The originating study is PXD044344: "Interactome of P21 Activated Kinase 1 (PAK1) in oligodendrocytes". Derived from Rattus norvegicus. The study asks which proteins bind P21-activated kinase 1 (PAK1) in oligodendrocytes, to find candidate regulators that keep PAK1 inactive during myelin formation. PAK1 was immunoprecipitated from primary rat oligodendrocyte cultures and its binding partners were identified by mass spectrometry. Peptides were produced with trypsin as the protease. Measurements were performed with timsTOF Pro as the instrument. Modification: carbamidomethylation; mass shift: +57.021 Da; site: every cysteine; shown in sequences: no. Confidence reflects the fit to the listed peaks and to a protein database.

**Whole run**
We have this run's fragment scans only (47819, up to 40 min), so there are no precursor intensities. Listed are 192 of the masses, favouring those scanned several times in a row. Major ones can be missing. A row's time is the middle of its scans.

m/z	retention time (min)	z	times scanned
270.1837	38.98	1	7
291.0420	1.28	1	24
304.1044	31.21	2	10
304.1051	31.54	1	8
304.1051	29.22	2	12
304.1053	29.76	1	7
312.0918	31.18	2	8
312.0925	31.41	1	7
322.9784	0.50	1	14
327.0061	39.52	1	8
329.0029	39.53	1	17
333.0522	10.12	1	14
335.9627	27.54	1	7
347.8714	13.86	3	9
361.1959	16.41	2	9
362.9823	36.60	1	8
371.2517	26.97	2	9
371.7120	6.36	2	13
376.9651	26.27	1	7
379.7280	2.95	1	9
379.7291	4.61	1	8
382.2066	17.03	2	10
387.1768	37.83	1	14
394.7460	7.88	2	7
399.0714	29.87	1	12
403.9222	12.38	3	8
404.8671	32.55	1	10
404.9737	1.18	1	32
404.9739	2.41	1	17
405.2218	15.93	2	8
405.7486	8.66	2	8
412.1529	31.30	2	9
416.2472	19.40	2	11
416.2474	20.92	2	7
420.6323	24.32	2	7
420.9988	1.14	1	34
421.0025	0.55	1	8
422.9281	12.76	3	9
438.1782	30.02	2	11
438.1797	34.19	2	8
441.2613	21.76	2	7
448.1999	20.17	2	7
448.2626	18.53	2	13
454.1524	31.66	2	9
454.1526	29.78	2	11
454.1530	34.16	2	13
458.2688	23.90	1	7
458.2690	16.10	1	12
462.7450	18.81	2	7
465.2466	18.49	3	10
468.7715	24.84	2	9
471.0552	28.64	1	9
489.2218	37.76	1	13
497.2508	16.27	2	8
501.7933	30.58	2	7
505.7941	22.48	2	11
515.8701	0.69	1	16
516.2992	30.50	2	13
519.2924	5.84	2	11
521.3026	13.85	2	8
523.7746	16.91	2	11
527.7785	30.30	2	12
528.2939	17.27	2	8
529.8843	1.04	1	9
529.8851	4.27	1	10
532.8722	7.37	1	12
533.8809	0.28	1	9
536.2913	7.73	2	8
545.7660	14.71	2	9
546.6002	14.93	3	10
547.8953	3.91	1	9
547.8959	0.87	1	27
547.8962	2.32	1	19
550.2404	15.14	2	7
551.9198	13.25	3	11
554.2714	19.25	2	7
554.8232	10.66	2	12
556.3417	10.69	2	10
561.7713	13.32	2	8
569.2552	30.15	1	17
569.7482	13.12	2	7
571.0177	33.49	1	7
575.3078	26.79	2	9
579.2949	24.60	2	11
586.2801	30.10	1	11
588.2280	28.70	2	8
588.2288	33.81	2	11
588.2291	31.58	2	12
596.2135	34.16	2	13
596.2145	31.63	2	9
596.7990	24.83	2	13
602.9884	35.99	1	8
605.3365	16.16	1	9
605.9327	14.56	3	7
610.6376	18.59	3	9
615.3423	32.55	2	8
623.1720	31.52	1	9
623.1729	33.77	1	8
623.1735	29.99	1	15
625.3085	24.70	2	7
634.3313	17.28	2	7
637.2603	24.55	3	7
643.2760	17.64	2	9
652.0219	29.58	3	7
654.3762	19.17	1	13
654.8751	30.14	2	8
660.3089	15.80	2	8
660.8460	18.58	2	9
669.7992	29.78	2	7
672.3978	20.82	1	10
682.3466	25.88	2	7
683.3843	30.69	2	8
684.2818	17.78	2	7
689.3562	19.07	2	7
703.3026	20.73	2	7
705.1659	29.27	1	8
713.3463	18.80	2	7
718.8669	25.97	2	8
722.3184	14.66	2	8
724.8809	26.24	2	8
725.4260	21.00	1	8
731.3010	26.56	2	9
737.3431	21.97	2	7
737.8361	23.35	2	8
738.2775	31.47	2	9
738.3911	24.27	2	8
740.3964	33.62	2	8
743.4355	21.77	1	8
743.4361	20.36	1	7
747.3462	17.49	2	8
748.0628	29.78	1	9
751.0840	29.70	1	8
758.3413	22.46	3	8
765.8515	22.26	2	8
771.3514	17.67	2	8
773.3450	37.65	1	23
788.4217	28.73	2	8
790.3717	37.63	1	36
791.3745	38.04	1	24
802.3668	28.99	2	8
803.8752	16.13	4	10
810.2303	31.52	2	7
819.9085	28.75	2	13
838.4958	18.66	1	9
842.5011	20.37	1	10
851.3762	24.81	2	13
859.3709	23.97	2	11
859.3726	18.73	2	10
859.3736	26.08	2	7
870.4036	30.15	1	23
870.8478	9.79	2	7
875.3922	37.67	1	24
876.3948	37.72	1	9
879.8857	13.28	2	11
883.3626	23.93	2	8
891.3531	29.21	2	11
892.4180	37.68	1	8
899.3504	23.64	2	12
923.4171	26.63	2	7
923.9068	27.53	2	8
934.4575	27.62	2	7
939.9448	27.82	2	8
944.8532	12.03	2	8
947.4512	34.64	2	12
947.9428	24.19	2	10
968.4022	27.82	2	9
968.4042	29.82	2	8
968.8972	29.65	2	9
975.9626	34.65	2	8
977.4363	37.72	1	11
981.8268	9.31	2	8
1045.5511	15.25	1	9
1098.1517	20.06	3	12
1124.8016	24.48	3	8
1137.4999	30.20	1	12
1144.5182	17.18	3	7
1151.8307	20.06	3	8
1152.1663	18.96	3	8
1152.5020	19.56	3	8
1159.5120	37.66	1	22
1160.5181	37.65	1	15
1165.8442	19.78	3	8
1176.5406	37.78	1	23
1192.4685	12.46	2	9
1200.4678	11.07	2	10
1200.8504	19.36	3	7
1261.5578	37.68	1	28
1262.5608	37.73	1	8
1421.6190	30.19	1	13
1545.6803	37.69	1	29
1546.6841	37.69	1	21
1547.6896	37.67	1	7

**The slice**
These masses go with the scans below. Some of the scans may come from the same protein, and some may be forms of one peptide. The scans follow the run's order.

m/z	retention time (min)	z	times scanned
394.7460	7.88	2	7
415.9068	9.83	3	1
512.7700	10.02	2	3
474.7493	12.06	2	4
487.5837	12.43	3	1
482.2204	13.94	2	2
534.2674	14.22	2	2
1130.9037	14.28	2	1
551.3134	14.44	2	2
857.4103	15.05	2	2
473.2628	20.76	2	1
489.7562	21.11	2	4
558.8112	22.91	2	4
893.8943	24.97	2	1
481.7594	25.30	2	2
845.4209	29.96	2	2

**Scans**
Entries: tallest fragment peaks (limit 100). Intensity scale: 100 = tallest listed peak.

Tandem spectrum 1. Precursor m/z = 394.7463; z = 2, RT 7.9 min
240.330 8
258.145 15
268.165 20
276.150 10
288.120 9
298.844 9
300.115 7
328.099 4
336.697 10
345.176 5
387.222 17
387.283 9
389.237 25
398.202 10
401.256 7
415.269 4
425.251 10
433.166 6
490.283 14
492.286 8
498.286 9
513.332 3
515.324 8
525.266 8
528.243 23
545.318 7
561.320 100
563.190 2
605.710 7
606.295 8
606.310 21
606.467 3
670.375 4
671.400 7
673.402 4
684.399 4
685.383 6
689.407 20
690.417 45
Peak identities: 276.150 is y2, 389.237 is y3, 490.283 is y4, 561.320 is y5, 689.407 is y6, 513.332 is b5, 258.145 is y2-H2O, 671.400 is y6-H2O, 336.697 is y6-NH3 2+
Best match: VKATLEK - 0.99
From: Myosin-9 (Myh9, Q62812)

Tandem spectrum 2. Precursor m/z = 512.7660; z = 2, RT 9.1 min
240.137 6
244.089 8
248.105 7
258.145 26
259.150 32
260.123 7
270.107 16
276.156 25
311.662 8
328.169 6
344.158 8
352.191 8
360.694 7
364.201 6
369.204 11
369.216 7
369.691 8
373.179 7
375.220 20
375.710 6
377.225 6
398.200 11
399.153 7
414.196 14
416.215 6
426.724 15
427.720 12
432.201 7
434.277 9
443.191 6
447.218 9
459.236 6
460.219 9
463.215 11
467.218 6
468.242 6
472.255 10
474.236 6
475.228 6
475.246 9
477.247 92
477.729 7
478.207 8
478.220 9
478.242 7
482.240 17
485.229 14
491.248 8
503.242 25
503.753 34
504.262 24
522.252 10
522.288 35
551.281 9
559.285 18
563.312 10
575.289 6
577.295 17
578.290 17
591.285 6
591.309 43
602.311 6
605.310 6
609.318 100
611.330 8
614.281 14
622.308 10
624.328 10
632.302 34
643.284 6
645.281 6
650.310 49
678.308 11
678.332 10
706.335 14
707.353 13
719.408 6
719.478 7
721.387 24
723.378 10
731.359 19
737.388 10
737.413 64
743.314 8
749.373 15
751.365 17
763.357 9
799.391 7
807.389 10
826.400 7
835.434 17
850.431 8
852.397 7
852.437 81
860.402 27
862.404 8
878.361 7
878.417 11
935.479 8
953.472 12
Peak identities: 276.156 is y2, 375.220 is y3, 522.288 is y4, 609.318 is y5, 737.413 is y6, 852.437 is y7, 426.724 is y7 2+, 477.247 is y8 2+, 416.215 is b4, 503.242 is b5, 650.310 is b6, 749.373 is b7, 878.417 is b8, 258.145 is y2-H2O, 591.309 is y5-H2O, 719.408 is y6-H2O, 360.694 is y6-NH3 2+, 935.479 is y8-H2O, 468.242 is y8-H2O 2+, 270.107 is b3-H2O, 398.200 is b4-H2O, 485.229 is b5-H2O, 632.302 is b6-H2O, 731.359 is b7-H2O, 860.402 is b8-H2O, 260.123 is a3, 475.246 is a5, 721.387 is a7, 503.753 is precursor-H2O 2+, 463.215 is internal SFVE
Best match: ATDKSFVEK - 0.99
From: Myosin-9 (Myh9, Q62812) (or a close relative)

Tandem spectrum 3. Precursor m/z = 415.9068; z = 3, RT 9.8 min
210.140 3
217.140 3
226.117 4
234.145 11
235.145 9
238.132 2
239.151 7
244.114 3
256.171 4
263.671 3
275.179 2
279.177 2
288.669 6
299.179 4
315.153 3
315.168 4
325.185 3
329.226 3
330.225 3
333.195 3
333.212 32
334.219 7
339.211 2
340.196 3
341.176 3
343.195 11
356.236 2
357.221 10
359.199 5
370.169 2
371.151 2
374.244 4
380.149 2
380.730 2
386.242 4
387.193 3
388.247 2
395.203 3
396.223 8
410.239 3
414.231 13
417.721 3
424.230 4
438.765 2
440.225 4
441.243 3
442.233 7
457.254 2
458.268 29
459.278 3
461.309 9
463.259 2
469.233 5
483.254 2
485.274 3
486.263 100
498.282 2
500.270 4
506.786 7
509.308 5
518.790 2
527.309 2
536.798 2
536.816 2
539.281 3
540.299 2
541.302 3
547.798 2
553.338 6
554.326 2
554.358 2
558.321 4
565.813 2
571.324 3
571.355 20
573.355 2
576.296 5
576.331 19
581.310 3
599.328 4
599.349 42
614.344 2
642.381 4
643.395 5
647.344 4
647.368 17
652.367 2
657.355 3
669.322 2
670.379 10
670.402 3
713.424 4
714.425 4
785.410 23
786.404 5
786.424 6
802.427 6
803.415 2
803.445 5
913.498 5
Peak identities: 234.145 is y2, 333.212 is y3, 461.309 is y4, 576.331 is y5, 288.669 is y5 2+, 647.368 is y6, 380.730 is y7 2+, 256.171 is b2, 357.221 is b3, 486.263 is b4, 599.349 is b5, 670.379 is b6, 785.410 is b7, 913.498 is b8, 457.254 is b8 2+, 506.786 is b9 2+, 558.321 is y5-H2O, 239.151 is b2-NH3, 339.211 is b3-H2O, 340.196 is b3-NH3, 469.233 is b4-NH3, 652.367 is b6-H2O, 498.282 is b9-NH3 2+, 541.302 is b10-H2O 2+, 329.226 is a3, 458.268 is a4, 571.355 is a5, 410.239 is precursor-NH3 3+, 343.195 is internal DKV, 387.193 is internal RTE, 414.231 is internal ADKV
Best match: VRTELADKVSK - 0.99
From: Myosin-9 (Myh9, Q62812)

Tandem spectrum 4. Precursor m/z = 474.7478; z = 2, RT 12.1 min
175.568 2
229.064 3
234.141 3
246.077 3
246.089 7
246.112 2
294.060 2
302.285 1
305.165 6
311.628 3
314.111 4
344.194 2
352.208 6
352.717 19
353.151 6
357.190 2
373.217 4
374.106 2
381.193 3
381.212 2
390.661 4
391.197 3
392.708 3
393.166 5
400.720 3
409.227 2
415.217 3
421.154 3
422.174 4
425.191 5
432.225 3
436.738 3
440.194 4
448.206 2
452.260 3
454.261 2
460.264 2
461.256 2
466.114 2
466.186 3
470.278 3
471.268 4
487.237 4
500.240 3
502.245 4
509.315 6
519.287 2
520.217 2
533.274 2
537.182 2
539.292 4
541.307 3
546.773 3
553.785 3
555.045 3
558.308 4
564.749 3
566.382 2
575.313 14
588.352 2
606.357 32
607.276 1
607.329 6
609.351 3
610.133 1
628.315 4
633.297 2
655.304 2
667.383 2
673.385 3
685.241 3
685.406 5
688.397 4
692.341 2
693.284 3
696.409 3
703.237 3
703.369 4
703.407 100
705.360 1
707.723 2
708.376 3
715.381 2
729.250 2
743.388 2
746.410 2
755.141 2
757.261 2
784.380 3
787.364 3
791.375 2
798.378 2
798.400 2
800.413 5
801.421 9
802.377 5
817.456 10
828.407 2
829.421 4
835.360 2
Peak identities: 234.141 is y2, 381.212 is y3, 509.315 is y4, 606.357 is y5, 703.407 is y6, 352.208 is y6 2+, 817.456 is y7, 409.227 is y7 2+, 246.089 is b2, 440.194 is b4, 802.377 is b7, 588.352 is y5-H2O, 685.406 is y6-H2O, 800.413 is y7-NH3, 400.720 is y7-NH3 2+, 229.064 is b2-NH3, 422.174 is b4-H2O, 784.380 is b7-H2O
Best match: MNPPKFSK - 0.99
From: Myosin-9 (Myh9, Q62812) (or a close relative)

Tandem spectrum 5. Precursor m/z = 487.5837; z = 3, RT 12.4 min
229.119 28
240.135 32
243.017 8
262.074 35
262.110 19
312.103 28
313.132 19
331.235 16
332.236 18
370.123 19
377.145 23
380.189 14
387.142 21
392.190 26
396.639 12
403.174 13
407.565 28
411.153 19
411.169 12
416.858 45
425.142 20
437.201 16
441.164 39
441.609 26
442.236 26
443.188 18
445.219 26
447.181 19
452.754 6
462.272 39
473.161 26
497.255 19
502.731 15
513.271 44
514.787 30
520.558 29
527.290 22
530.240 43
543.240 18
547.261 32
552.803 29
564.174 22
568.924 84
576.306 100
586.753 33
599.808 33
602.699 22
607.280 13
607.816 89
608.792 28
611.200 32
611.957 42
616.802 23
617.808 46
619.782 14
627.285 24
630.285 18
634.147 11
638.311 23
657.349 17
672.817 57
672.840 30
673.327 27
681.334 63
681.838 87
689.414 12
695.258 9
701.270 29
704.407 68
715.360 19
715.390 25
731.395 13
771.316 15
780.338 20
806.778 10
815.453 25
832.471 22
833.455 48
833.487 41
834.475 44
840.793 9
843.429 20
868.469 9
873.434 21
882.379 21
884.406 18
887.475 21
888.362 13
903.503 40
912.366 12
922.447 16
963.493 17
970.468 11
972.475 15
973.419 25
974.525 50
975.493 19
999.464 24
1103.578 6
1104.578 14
Peak identities: 331.235 is y3, 462.272 is y4, 576.306 is y5, 704.407 is y6, 832.471 is y7, 903.503 is y8, 974.525 is y9, 1103.578 is y10, 616.802 is y11 2+, 681.334 is y12 2+, 229.119 is b2, 999.464 is b9, 815.453 is y7-NH3, 607.816 is y11-H2O 2+, 672.817 is y12-NH3 2+, 442.236 is internal AQKN, 445.219 is internal KNMA, 681.838 is y12 2+ M+1
Best match: VEEEAAQKNMALK - 0.99
From: Myosin-9 (Myh9, Q62812)

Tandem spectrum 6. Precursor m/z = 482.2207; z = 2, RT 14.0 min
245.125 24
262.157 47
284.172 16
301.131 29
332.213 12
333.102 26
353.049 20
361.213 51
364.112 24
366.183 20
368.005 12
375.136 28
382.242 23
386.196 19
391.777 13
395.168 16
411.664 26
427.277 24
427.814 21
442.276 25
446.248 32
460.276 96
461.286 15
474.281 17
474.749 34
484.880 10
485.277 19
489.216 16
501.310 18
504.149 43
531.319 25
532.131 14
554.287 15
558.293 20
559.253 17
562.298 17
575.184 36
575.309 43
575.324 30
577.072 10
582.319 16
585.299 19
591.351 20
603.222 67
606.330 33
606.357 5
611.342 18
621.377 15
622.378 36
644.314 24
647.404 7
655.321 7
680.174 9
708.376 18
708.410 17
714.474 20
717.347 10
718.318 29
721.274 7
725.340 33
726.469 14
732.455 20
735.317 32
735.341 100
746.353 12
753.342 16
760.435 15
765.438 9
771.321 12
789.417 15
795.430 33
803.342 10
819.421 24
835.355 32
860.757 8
Peak identities: no ion series assigned
Best match: unidentified

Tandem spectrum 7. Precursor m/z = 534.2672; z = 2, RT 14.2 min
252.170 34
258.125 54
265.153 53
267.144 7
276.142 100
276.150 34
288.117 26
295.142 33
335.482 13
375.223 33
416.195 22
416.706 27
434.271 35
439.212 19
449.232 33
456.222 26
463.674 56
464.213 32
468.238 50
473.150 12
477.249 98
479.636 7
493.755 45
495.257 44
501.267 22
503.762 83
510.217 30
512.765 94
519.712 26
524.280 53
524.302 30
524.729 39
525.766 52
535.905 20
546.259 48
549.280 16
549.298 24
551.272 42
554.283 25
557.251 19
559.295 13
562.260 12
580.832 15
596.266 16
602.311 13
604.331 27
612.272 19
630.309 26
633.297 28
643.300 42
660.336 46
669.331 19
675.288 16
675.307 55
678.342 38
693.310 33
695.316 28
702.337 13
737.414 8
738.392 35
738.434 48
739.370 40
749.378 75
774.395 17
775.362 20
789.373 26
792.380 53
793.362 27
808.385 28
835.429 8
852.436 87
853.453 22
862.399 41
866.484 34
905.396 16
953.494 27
Against scan 2, the neutral mass is about 43.00 Da heavier. Shared peaks include scan 2's y2, y3, y6, y7 and y8 2+. Moved by the same mass: that scan's b6 to 693.310, b7 to 792.380.
Peak identities: 276.150 is y2, 375.223 is y3, 737.414 is y6, 852.436 is y7, 953.494 is y8, 477.249 is y8 2+, 546.259 is b5, 693.310 is b6, 792.380 is b7, 835.429 is y7-NH3, 468.238 is y8-H2O 2+, 675.307 is b6-H2O, 775.362 is b7-NH3, 525.766 is precursor-NH3 2+
Best match: [+43.0058]-ATDKSFVEK - 0.70; alternatively other - 0.30
From: Myosin-9 (Myh9, Q62812) (or a close relative), if the peptide is right

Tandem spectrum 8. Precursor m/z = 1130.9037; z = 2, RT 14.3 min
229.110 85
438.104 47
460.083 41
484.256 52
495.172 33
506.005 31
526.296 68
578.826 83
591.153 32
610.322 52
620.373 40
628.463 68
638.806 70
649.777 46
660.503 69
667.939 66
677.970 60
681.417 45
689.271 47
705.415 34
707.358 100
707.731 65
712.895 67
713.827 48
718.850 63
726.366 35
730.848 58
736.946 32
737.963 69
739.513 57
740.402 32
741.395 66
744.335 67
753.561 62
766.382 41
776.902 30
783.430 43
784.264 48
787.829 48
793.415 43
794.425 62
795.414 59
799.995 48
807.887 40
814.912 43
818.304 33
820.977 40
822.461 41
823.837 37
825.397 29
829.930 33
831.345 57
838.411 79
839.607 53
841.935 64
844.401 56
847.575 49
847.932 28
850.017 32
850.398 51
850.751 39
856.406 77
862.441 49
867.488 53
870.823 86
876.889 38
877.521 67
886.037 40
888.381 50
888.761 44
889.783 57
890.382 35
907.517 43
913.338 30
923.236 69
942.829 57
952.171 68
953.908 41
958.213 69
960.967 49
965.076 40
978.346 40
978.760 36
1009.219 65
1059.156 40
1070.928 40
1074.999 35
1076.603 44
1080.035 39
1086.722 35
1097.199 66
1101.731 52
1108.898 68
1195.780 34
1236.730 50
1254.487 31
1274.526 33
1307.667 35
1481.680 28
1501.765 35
Peak identities: no ion series assigned
Best match: no peptide assigned

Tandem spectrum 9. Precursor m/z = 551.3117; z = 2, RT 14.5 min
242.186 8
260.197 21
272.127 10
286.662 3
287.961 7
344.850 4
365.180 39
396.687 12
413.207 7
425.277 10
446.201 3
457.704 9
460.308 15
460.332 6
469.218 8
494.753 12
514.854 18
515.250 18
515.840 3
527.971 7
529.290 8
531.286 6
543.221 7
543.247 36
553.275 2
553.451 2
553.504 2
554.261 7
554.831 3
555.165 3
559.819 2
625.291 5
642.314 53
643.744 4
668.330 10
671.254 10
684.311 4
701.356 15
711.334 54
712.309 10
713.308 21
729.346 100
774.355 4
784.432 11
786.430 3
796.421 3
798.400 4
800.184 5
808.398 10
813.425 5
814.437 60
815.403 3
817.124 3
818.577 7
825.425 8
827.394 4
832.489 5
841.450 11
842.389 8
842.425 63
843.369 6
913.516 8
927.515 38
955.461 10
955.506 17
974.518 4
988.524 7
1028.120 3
Peak identities: 260.197 is y2, 460.308 is y4, 543.247 is b4, 272.127 is b4 2+, 642.314 is b5, 729.346 is b6, 365.180 is b6 2+, 842.425 is b7, 955.506 is b8, 242.186 is y2-H2O, 927.515 is y8-H2O, 625.291 is b5-NH3, 711.334 is b6-H2O, 712.309 is b6-NH3, 413.207 is b7-NH3 2+, 515.250 is a4, 814.437 is a7
Best match: REQEVSILK - 0.55; alternatively other - 0.45
From: Myosin-9 (Myh9, Q62812), if the peptide is right

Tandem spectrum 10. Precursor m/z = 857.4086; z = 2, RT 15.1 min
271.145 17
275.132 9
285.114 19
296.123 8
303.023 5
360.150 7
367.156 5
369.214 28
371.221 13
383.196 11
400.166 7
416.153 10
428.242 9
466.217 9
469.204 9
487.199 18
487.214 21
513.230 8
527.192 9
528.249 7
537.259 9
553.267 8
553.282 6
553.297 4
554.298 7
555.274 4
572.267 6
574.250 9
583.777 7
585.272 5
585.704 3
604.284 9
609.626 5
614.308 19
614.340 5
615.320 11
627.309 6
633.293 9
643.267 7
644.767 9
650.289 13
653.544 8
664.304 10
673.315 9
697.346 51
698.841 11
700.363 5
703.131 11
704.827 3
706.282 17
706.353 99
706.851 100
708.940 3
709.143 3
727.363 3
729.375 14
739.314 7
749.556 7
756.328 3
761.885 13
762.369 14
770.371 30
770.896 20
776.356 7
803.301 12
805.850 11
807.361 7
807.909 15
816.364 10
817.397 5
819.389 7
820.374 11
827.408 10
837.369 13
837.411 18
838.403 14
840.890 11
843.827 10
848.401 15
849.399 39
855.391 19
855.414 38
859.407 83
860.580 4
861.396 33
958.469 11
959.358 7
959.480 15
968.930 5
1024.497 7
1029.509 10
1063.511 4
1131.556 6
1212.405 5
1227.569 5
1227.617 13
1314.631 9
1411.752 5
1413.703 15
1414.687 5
Peak identities: 604.284 is y6, 762.369 is y8, 859.407 is y9, 958.469 is y10, 1029.509 is y11, 1227.617 is y13, 614.308 is y13 2+, 1314.631 is y14, 706.353 is y15 2+, 770.371 is y16 2+, 487.214 is b5, 855.414 is b9, 673.315 is y7-H2O, 697.346 is y15-H2O 2+, 761.885 is y16-NH3 2+, 285.114 is b3-H2O, 469.204 is b5-H2O, 739.314 is b8-NH3, 837.411 is b9-H2O, 838.403 is b9-NH3, 275.132 is a3, 848.401 is precursor-H2O 2+, 706.851 is y15 2+ M+1
Best match: SSQPSPTAVPASDSPSAK - 0.90
From: MAP7 domain-containing protein 1 (Map7d1, A0A8I5ZM56)

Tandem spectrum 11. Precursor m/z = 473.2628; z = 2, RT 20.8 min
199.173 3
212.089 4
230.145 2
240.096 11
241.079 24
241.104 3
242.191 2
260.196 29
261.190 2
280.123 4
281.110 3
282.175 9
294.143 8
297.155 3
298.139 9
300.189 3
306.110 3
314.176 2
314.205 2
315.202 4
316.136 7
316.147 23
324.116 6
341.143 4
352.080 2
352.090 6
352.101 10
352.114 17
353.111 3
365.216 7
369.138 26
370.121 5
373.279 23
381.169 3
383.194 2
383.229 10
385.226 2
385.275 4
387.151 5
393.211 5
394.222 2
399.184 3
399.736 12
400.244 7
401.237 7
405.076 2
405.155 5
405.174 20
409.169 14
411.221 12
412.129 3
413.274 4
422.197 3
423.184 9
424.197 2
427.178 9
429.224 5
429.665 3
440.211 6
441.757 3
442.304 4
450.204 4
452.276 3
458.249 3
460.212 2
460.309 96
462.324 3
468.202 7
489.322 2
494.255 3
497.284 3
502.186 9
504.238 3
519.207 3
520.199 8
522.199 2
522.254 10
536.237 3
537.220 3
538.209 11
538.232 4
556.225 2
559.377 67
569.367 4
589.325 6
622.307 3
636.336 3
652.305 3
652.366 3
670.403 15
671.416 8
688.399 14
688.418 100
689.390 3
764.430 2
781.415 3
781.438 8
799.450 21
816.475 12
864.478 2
Peak identities: 260.196 is y2, 373.279 is y3, 460.309 is y4, 559.377 is y5, 688.418 is y6, 816.475 is y7, 387.151 is b3, 442.304 is y4-H2O, 670.403 is y6-H2O, 799.450 is y7-NH3, 399.736 is y7-H2O 2+, 240.096 is b2-H2O, 241.079 is b2-NH3, 369.138 is b3-H2O, 370.121 is b3-NH3, 468.202 is b4-H2O, 556.225 is b5-NH3, 298.139 is internal EVS-H2O, 300.189 is internal VSI, 314.205 is internal SIL, 316.147 is internal EVS, 413.274 is internal VSIL
Best match: EQEVSILK - 0.99
From: Myosin-9 (Myh9, Q62812)

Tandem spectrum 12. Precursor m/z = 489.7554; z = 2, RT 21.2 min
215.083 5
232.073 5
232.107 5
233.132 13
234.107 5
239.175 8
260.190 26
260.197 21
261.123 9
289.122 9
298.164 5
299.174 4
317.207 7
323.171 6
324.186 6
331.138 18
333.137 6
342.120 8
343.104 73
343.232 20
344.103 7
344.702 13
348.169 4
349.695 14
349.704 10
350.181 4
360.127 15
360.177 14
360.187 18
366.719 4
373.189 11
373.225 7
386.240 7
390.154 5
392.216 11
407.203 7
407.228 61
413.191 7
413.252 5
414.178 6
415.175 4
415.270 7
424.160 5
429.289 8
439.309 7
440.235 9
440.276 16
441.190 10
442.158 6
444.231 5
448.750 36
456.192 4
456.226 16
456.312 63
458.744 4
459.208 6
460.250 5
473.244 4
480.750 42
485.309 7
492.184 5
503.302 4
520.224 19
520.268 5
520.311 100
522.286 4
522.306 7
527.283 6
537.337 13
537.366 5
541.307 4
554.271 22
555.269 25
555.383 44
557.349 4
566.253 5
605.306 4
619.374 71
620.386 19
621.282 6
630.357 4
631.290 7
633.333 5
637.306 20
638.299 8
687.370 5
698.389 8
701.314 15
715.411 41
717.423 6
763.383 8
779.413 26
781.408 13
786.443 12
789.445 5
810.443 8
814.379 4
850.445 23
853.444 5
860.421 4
Peak identities: 260.197 is y2, 407.228 is y3, 520.311 is y4, 619.374 is y5, 779.413 is y6, 850.445 is y7, 360.127 is b3, 459.208 is b4, 343.232 is y3-CH4SO, 456.312 is y4-CH4SO, 555.383 is y5-CH4SO, 715.411 is y6-CH4SO, 786.443 is y7-CH4SO, 342.120 is b3-H2O, 343.104 is b3-NH3, 441.190 is b4-H2O, 554.271 is b5-H2O, 555.269 is b5-NH3, 701.314 is b6-H2O, 814.379 is b7-H2O, 480.750 is precursor-H2O 2+, 331.138 is internal ACV, 373.189 is internal CVL, 520.224 is internal CVLM[+15.9949]
Best match: QACVLM[+15.9949]IK - 0.99
From: Myosin-9 (Myh9, Q62812)

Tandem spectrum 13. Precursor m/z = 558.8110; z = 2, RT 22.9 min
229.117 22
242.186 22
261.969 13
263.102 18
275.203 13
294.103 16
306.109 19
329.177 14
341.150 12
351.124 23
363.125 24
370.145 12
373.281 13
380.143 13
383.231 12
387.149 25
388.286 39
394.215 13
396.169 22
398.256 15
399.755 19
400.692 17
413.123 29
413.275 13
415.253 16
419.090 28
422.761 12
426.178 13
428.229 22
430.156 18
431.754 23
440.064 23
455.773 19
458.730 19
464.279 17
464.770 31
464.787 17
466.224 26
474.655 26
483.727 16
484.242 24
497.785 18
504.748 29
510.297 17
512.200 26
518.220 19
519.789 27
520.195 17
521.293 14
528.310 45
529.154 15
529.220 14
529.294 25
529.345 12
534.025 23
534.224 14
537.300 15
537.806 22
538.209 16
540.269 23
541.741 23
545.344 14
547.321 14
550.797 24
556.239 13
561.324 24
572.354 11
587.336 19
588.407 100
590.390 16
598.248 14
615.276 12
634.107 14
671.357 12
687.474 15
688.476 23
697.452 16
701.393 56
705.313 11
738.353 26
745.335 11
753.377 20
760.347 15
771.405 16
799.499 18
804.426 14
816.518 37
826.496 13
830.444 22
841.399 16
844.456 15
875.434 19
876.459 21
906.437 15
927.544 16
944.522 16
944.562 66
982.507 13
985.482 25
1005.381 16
Peak identities: 275.203 is y2, 388.286 is y3, 588.407 is y5, 687.474 is y6, 816.518 is y7, 944.562 is y8, 430.156 is b3, 529.220 is b4, 799.499 is y7-NH3, 399.755 is y7-H2O 2+, 927.544 is y8-NH3, 464.279 is y8-NH3 2+, 413.123 is b3-NH3, 512.200 is b4-NH3, 598.248 is b5-H2O, 413.275 is internal VSIL
Best match: [+43.0058]-EQEVSILKK - 0.90
From: Myosin-9 (Myh9, Q62812)

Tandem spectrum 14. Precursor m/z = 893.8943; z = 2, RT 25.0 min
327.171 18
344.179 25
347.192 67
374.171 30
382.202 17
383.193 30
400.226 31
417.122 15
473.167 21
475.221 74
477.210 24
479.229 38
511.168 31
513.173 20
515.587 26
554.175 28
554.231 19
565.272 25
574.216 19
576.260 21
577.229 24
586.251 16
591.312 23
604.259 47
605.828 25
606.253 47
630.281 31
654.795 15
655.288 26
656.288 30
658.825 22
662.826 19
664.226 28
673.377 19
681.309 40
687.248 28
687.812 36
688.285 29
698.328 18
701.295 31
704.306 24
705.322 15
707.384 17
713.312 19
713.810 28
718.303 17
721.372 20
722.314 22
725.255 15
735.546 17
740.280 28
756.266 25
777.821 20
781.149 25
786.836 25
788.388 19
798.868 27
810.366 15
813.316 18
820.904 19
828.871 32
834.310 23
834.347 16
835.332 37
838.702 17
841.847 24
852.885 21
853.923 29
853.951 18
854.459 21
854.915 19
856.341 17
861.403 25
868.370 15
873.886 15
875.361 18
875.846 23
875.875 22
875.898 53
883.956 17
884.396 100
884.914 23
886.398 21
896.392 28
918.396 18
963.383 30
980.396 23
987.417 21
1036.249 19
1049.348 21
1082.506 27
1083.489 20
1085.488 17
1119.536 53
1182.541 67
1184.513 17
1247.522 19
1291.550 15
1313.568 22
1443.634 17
Peak identities: 347.192 is y3, 591.312 is y5, 1182.541 is y10, 656.288 is y11 2+, 344.179 is b3, 475.221 is b4, 604.259 is b5, 980.396 is b8, 788.388 is y7-H2O, 713.312 is y12-NH3 2+, 777.821 is y13-NH3 2+, 586.251 is b5-H2O, 963.383 is b8-NH3, 1291.550 is b11-NH3, 576.260 is a5, 861.403 is precursor-CH4SO 2+, 884.396 is precursor-H2O 2+, 713.810 is y12-NH3 2+ M+1
Best match: LTEMETM[+15.9949]QSQLMAEK selected as M+1 - 0.75; alternatively LTEMETM[+15.9949]QSQ[+0.9840]LMAEK - 0.05; alternatively other - 0.20
Either deamidation, or the instrument picked a heavier isotope.
From: Myosin-9 (Myh9, Q62812), if the peptide is right

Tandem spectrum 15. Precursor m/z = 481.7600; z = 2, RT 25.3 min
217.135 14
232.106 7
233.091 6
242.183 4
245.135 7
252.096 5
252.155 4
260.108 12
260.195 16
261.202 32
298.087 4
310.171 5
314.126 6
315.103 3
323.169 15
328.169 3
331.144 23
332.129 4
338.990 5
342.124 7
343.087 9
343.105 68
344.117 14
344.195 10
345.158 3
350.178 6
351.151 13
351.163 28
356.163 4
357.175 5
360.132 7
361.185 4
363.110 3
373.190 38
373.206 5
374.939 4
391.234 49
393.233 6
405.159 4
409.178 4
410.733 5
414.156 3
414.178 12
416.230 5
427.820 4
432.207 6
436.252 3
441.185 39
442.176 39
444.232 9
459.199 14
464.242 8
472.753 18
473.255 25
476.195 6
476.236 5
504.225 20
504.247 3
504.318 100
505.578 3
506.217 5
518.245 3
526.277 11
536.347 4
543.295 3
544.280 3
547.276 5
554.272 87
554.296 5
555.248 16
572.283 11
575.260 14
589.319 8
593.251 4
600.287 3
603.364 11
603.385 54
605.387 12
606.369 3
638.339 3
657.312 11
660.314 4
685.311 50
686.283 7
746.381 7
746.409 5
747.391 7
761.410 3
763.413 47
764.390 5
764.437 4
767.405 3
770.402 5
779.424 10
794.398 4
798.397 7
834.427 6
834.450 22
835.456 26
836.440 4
Against scan 12, the neutral mass is about 15.99 Da lighter. Recurring here: scan 12's b3, b4 and y2. Shifted by that mass: scan 12's y3 to 391.234, y4 to 504.318, y5 to 603.385, y6 to 763.413, y7 to 834.450.
Peak identities: 260.195 is y2, 391.234 is y3, 504.318 is y4, 603.385 is y5, 763.413 is y6, 834.450 is y7, 360.132 is b3, 459.199 is b4, 572.283 is b5, 242.183 is y2-H2O, 746.381 is y6-NH3, 342.124 is b3-H2O, 343.105 is b3-NH3, 441.185 is b4-H2O, 442.176 is b4-NH3, 554.272 is b5-H2O, 555.248 is b5-NH3, 685.311 is b6-H2O, 798.397 is b7-H2O, 472.753 is precursor-H2O 2+, 331.144 is internal ACV, 344.195 is internal VLM, 373.190 is internal CVL, 504.225 is internal CVLM
Best match: QACVLMIK - 0.99
From: Myosin-9 (Myh9, Q62812)

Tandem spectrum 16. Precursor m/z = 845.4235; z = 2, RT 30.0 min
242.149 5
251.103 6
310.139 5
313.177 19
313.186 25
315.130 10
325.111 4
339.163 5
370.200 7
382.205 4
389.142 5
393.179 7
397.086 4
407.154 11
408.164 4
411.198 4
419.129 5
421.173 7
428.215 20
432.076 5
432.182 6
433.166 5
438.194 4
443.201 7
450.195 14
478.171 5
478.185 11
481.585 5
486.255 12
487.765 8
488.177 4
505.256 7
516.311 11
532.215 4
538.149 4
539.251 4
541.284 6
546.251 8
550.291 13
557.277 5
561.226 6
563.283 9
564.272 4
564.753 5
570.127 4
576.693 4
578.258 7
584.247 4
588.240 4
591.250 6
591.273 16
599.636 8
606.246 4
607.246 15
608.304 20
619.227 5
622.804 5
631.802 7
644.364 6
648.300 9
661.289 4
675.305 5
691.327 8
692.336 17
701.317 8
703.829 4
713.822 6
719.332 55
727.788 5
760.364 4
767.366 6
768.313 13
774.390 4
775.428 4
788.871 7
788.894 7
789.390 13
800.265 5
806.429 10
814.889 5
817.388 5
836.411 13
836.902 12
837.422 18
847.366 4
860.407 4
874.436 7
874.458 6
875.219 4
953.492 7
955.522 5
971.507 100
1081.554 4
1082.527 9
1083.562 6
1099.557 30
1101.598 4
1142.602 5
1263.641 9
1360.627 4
Peak identities: 516.311 is y4, 644.364 is y5, 874.458 is y7, 971.507 is y8, 486.255 is y8 2+, 1099.557 is y9, 550.291 is y9 2+, 760.364 is y13 2+, 788.894 is y14 2+, 242.149 is b3, 313.186 is b4, 428.215 is b5, 591.273 is b6, 719.332 is b7, 953.492 is y8-H2O, 1081.554 is y9-H2O, 1082.527 is y9-NH3, 541.284 is y9-H2O 2+, 622.804 is y10-H2O 2+, 1360.627 is y11-NH3, 701.317 is b7-H2O, 563.283 is a6, 836.411 is precursor-H2O 2+, 836.902 is precursor-NH3 2+, 315.130 is internal GAAD, 407.154 is internal DYQ, 789.390 is y14 2+ M+1
Best match: IGAADYQPTEQDILR - 0.99
From: Guanine nucleotide-binding protein G(o) subunit alpha (Gnao1, P59215)

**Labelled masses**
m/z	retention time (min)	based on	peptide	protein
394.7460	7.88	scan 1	VKATLEK	Myh9
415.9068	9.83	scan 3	VRTELADKVSK	Myh9
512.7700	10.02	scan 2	ATDKSFVEK	Myh9 (or a close relative)
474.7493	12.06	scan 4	MNPPKFSK	Myh9 (or a close relative)
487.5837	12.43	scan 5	VEEEAAQKNMALK	Myh9
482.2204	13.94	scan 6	unlabelled	-
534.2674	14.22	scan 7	[+43.0058]-ATDKSFVEK (uncertain)	Myh9 (or a close relative), if the peptide is right
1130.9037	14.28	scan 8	unlabelled	-
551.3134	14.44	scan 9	REQEVSILK (uncertain)	Myh9, if the peptide is right
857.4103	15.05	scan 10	SSQPSPTAVPASDSPSAK	Map7d1
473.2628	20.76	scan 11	EQEVSILK	Myh9
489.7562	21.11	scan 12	QACVLM[+15.9949]IK	Myh9
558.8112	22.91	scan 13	[+43.0058]-EQEVSILKK	Myh9
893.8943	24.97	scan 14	LTEMETM[+15.9949]QSQLMAEK selected as M+1 (uncertain)	Myh9, if the peptide is right
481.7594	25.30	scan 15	QACVLMIK	Myh9
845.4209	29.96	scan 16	IGAADYQPTEQDILR	Gnao1

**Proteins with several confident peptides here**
- Scans 1, 2, 3, 4, 5, 11, 12, 13 and 15: 8 peptides of Myosin-9 (Myh9, Q62812). These scans cover residues 75-82, 537-545, 738-745, 1092-1104, 1166-1174, 1211-1217 and 1267-1277 of its 1961 residues. 2 of the peptides could also come from a close relative. Scans 7, 9 and 14 may belong here too.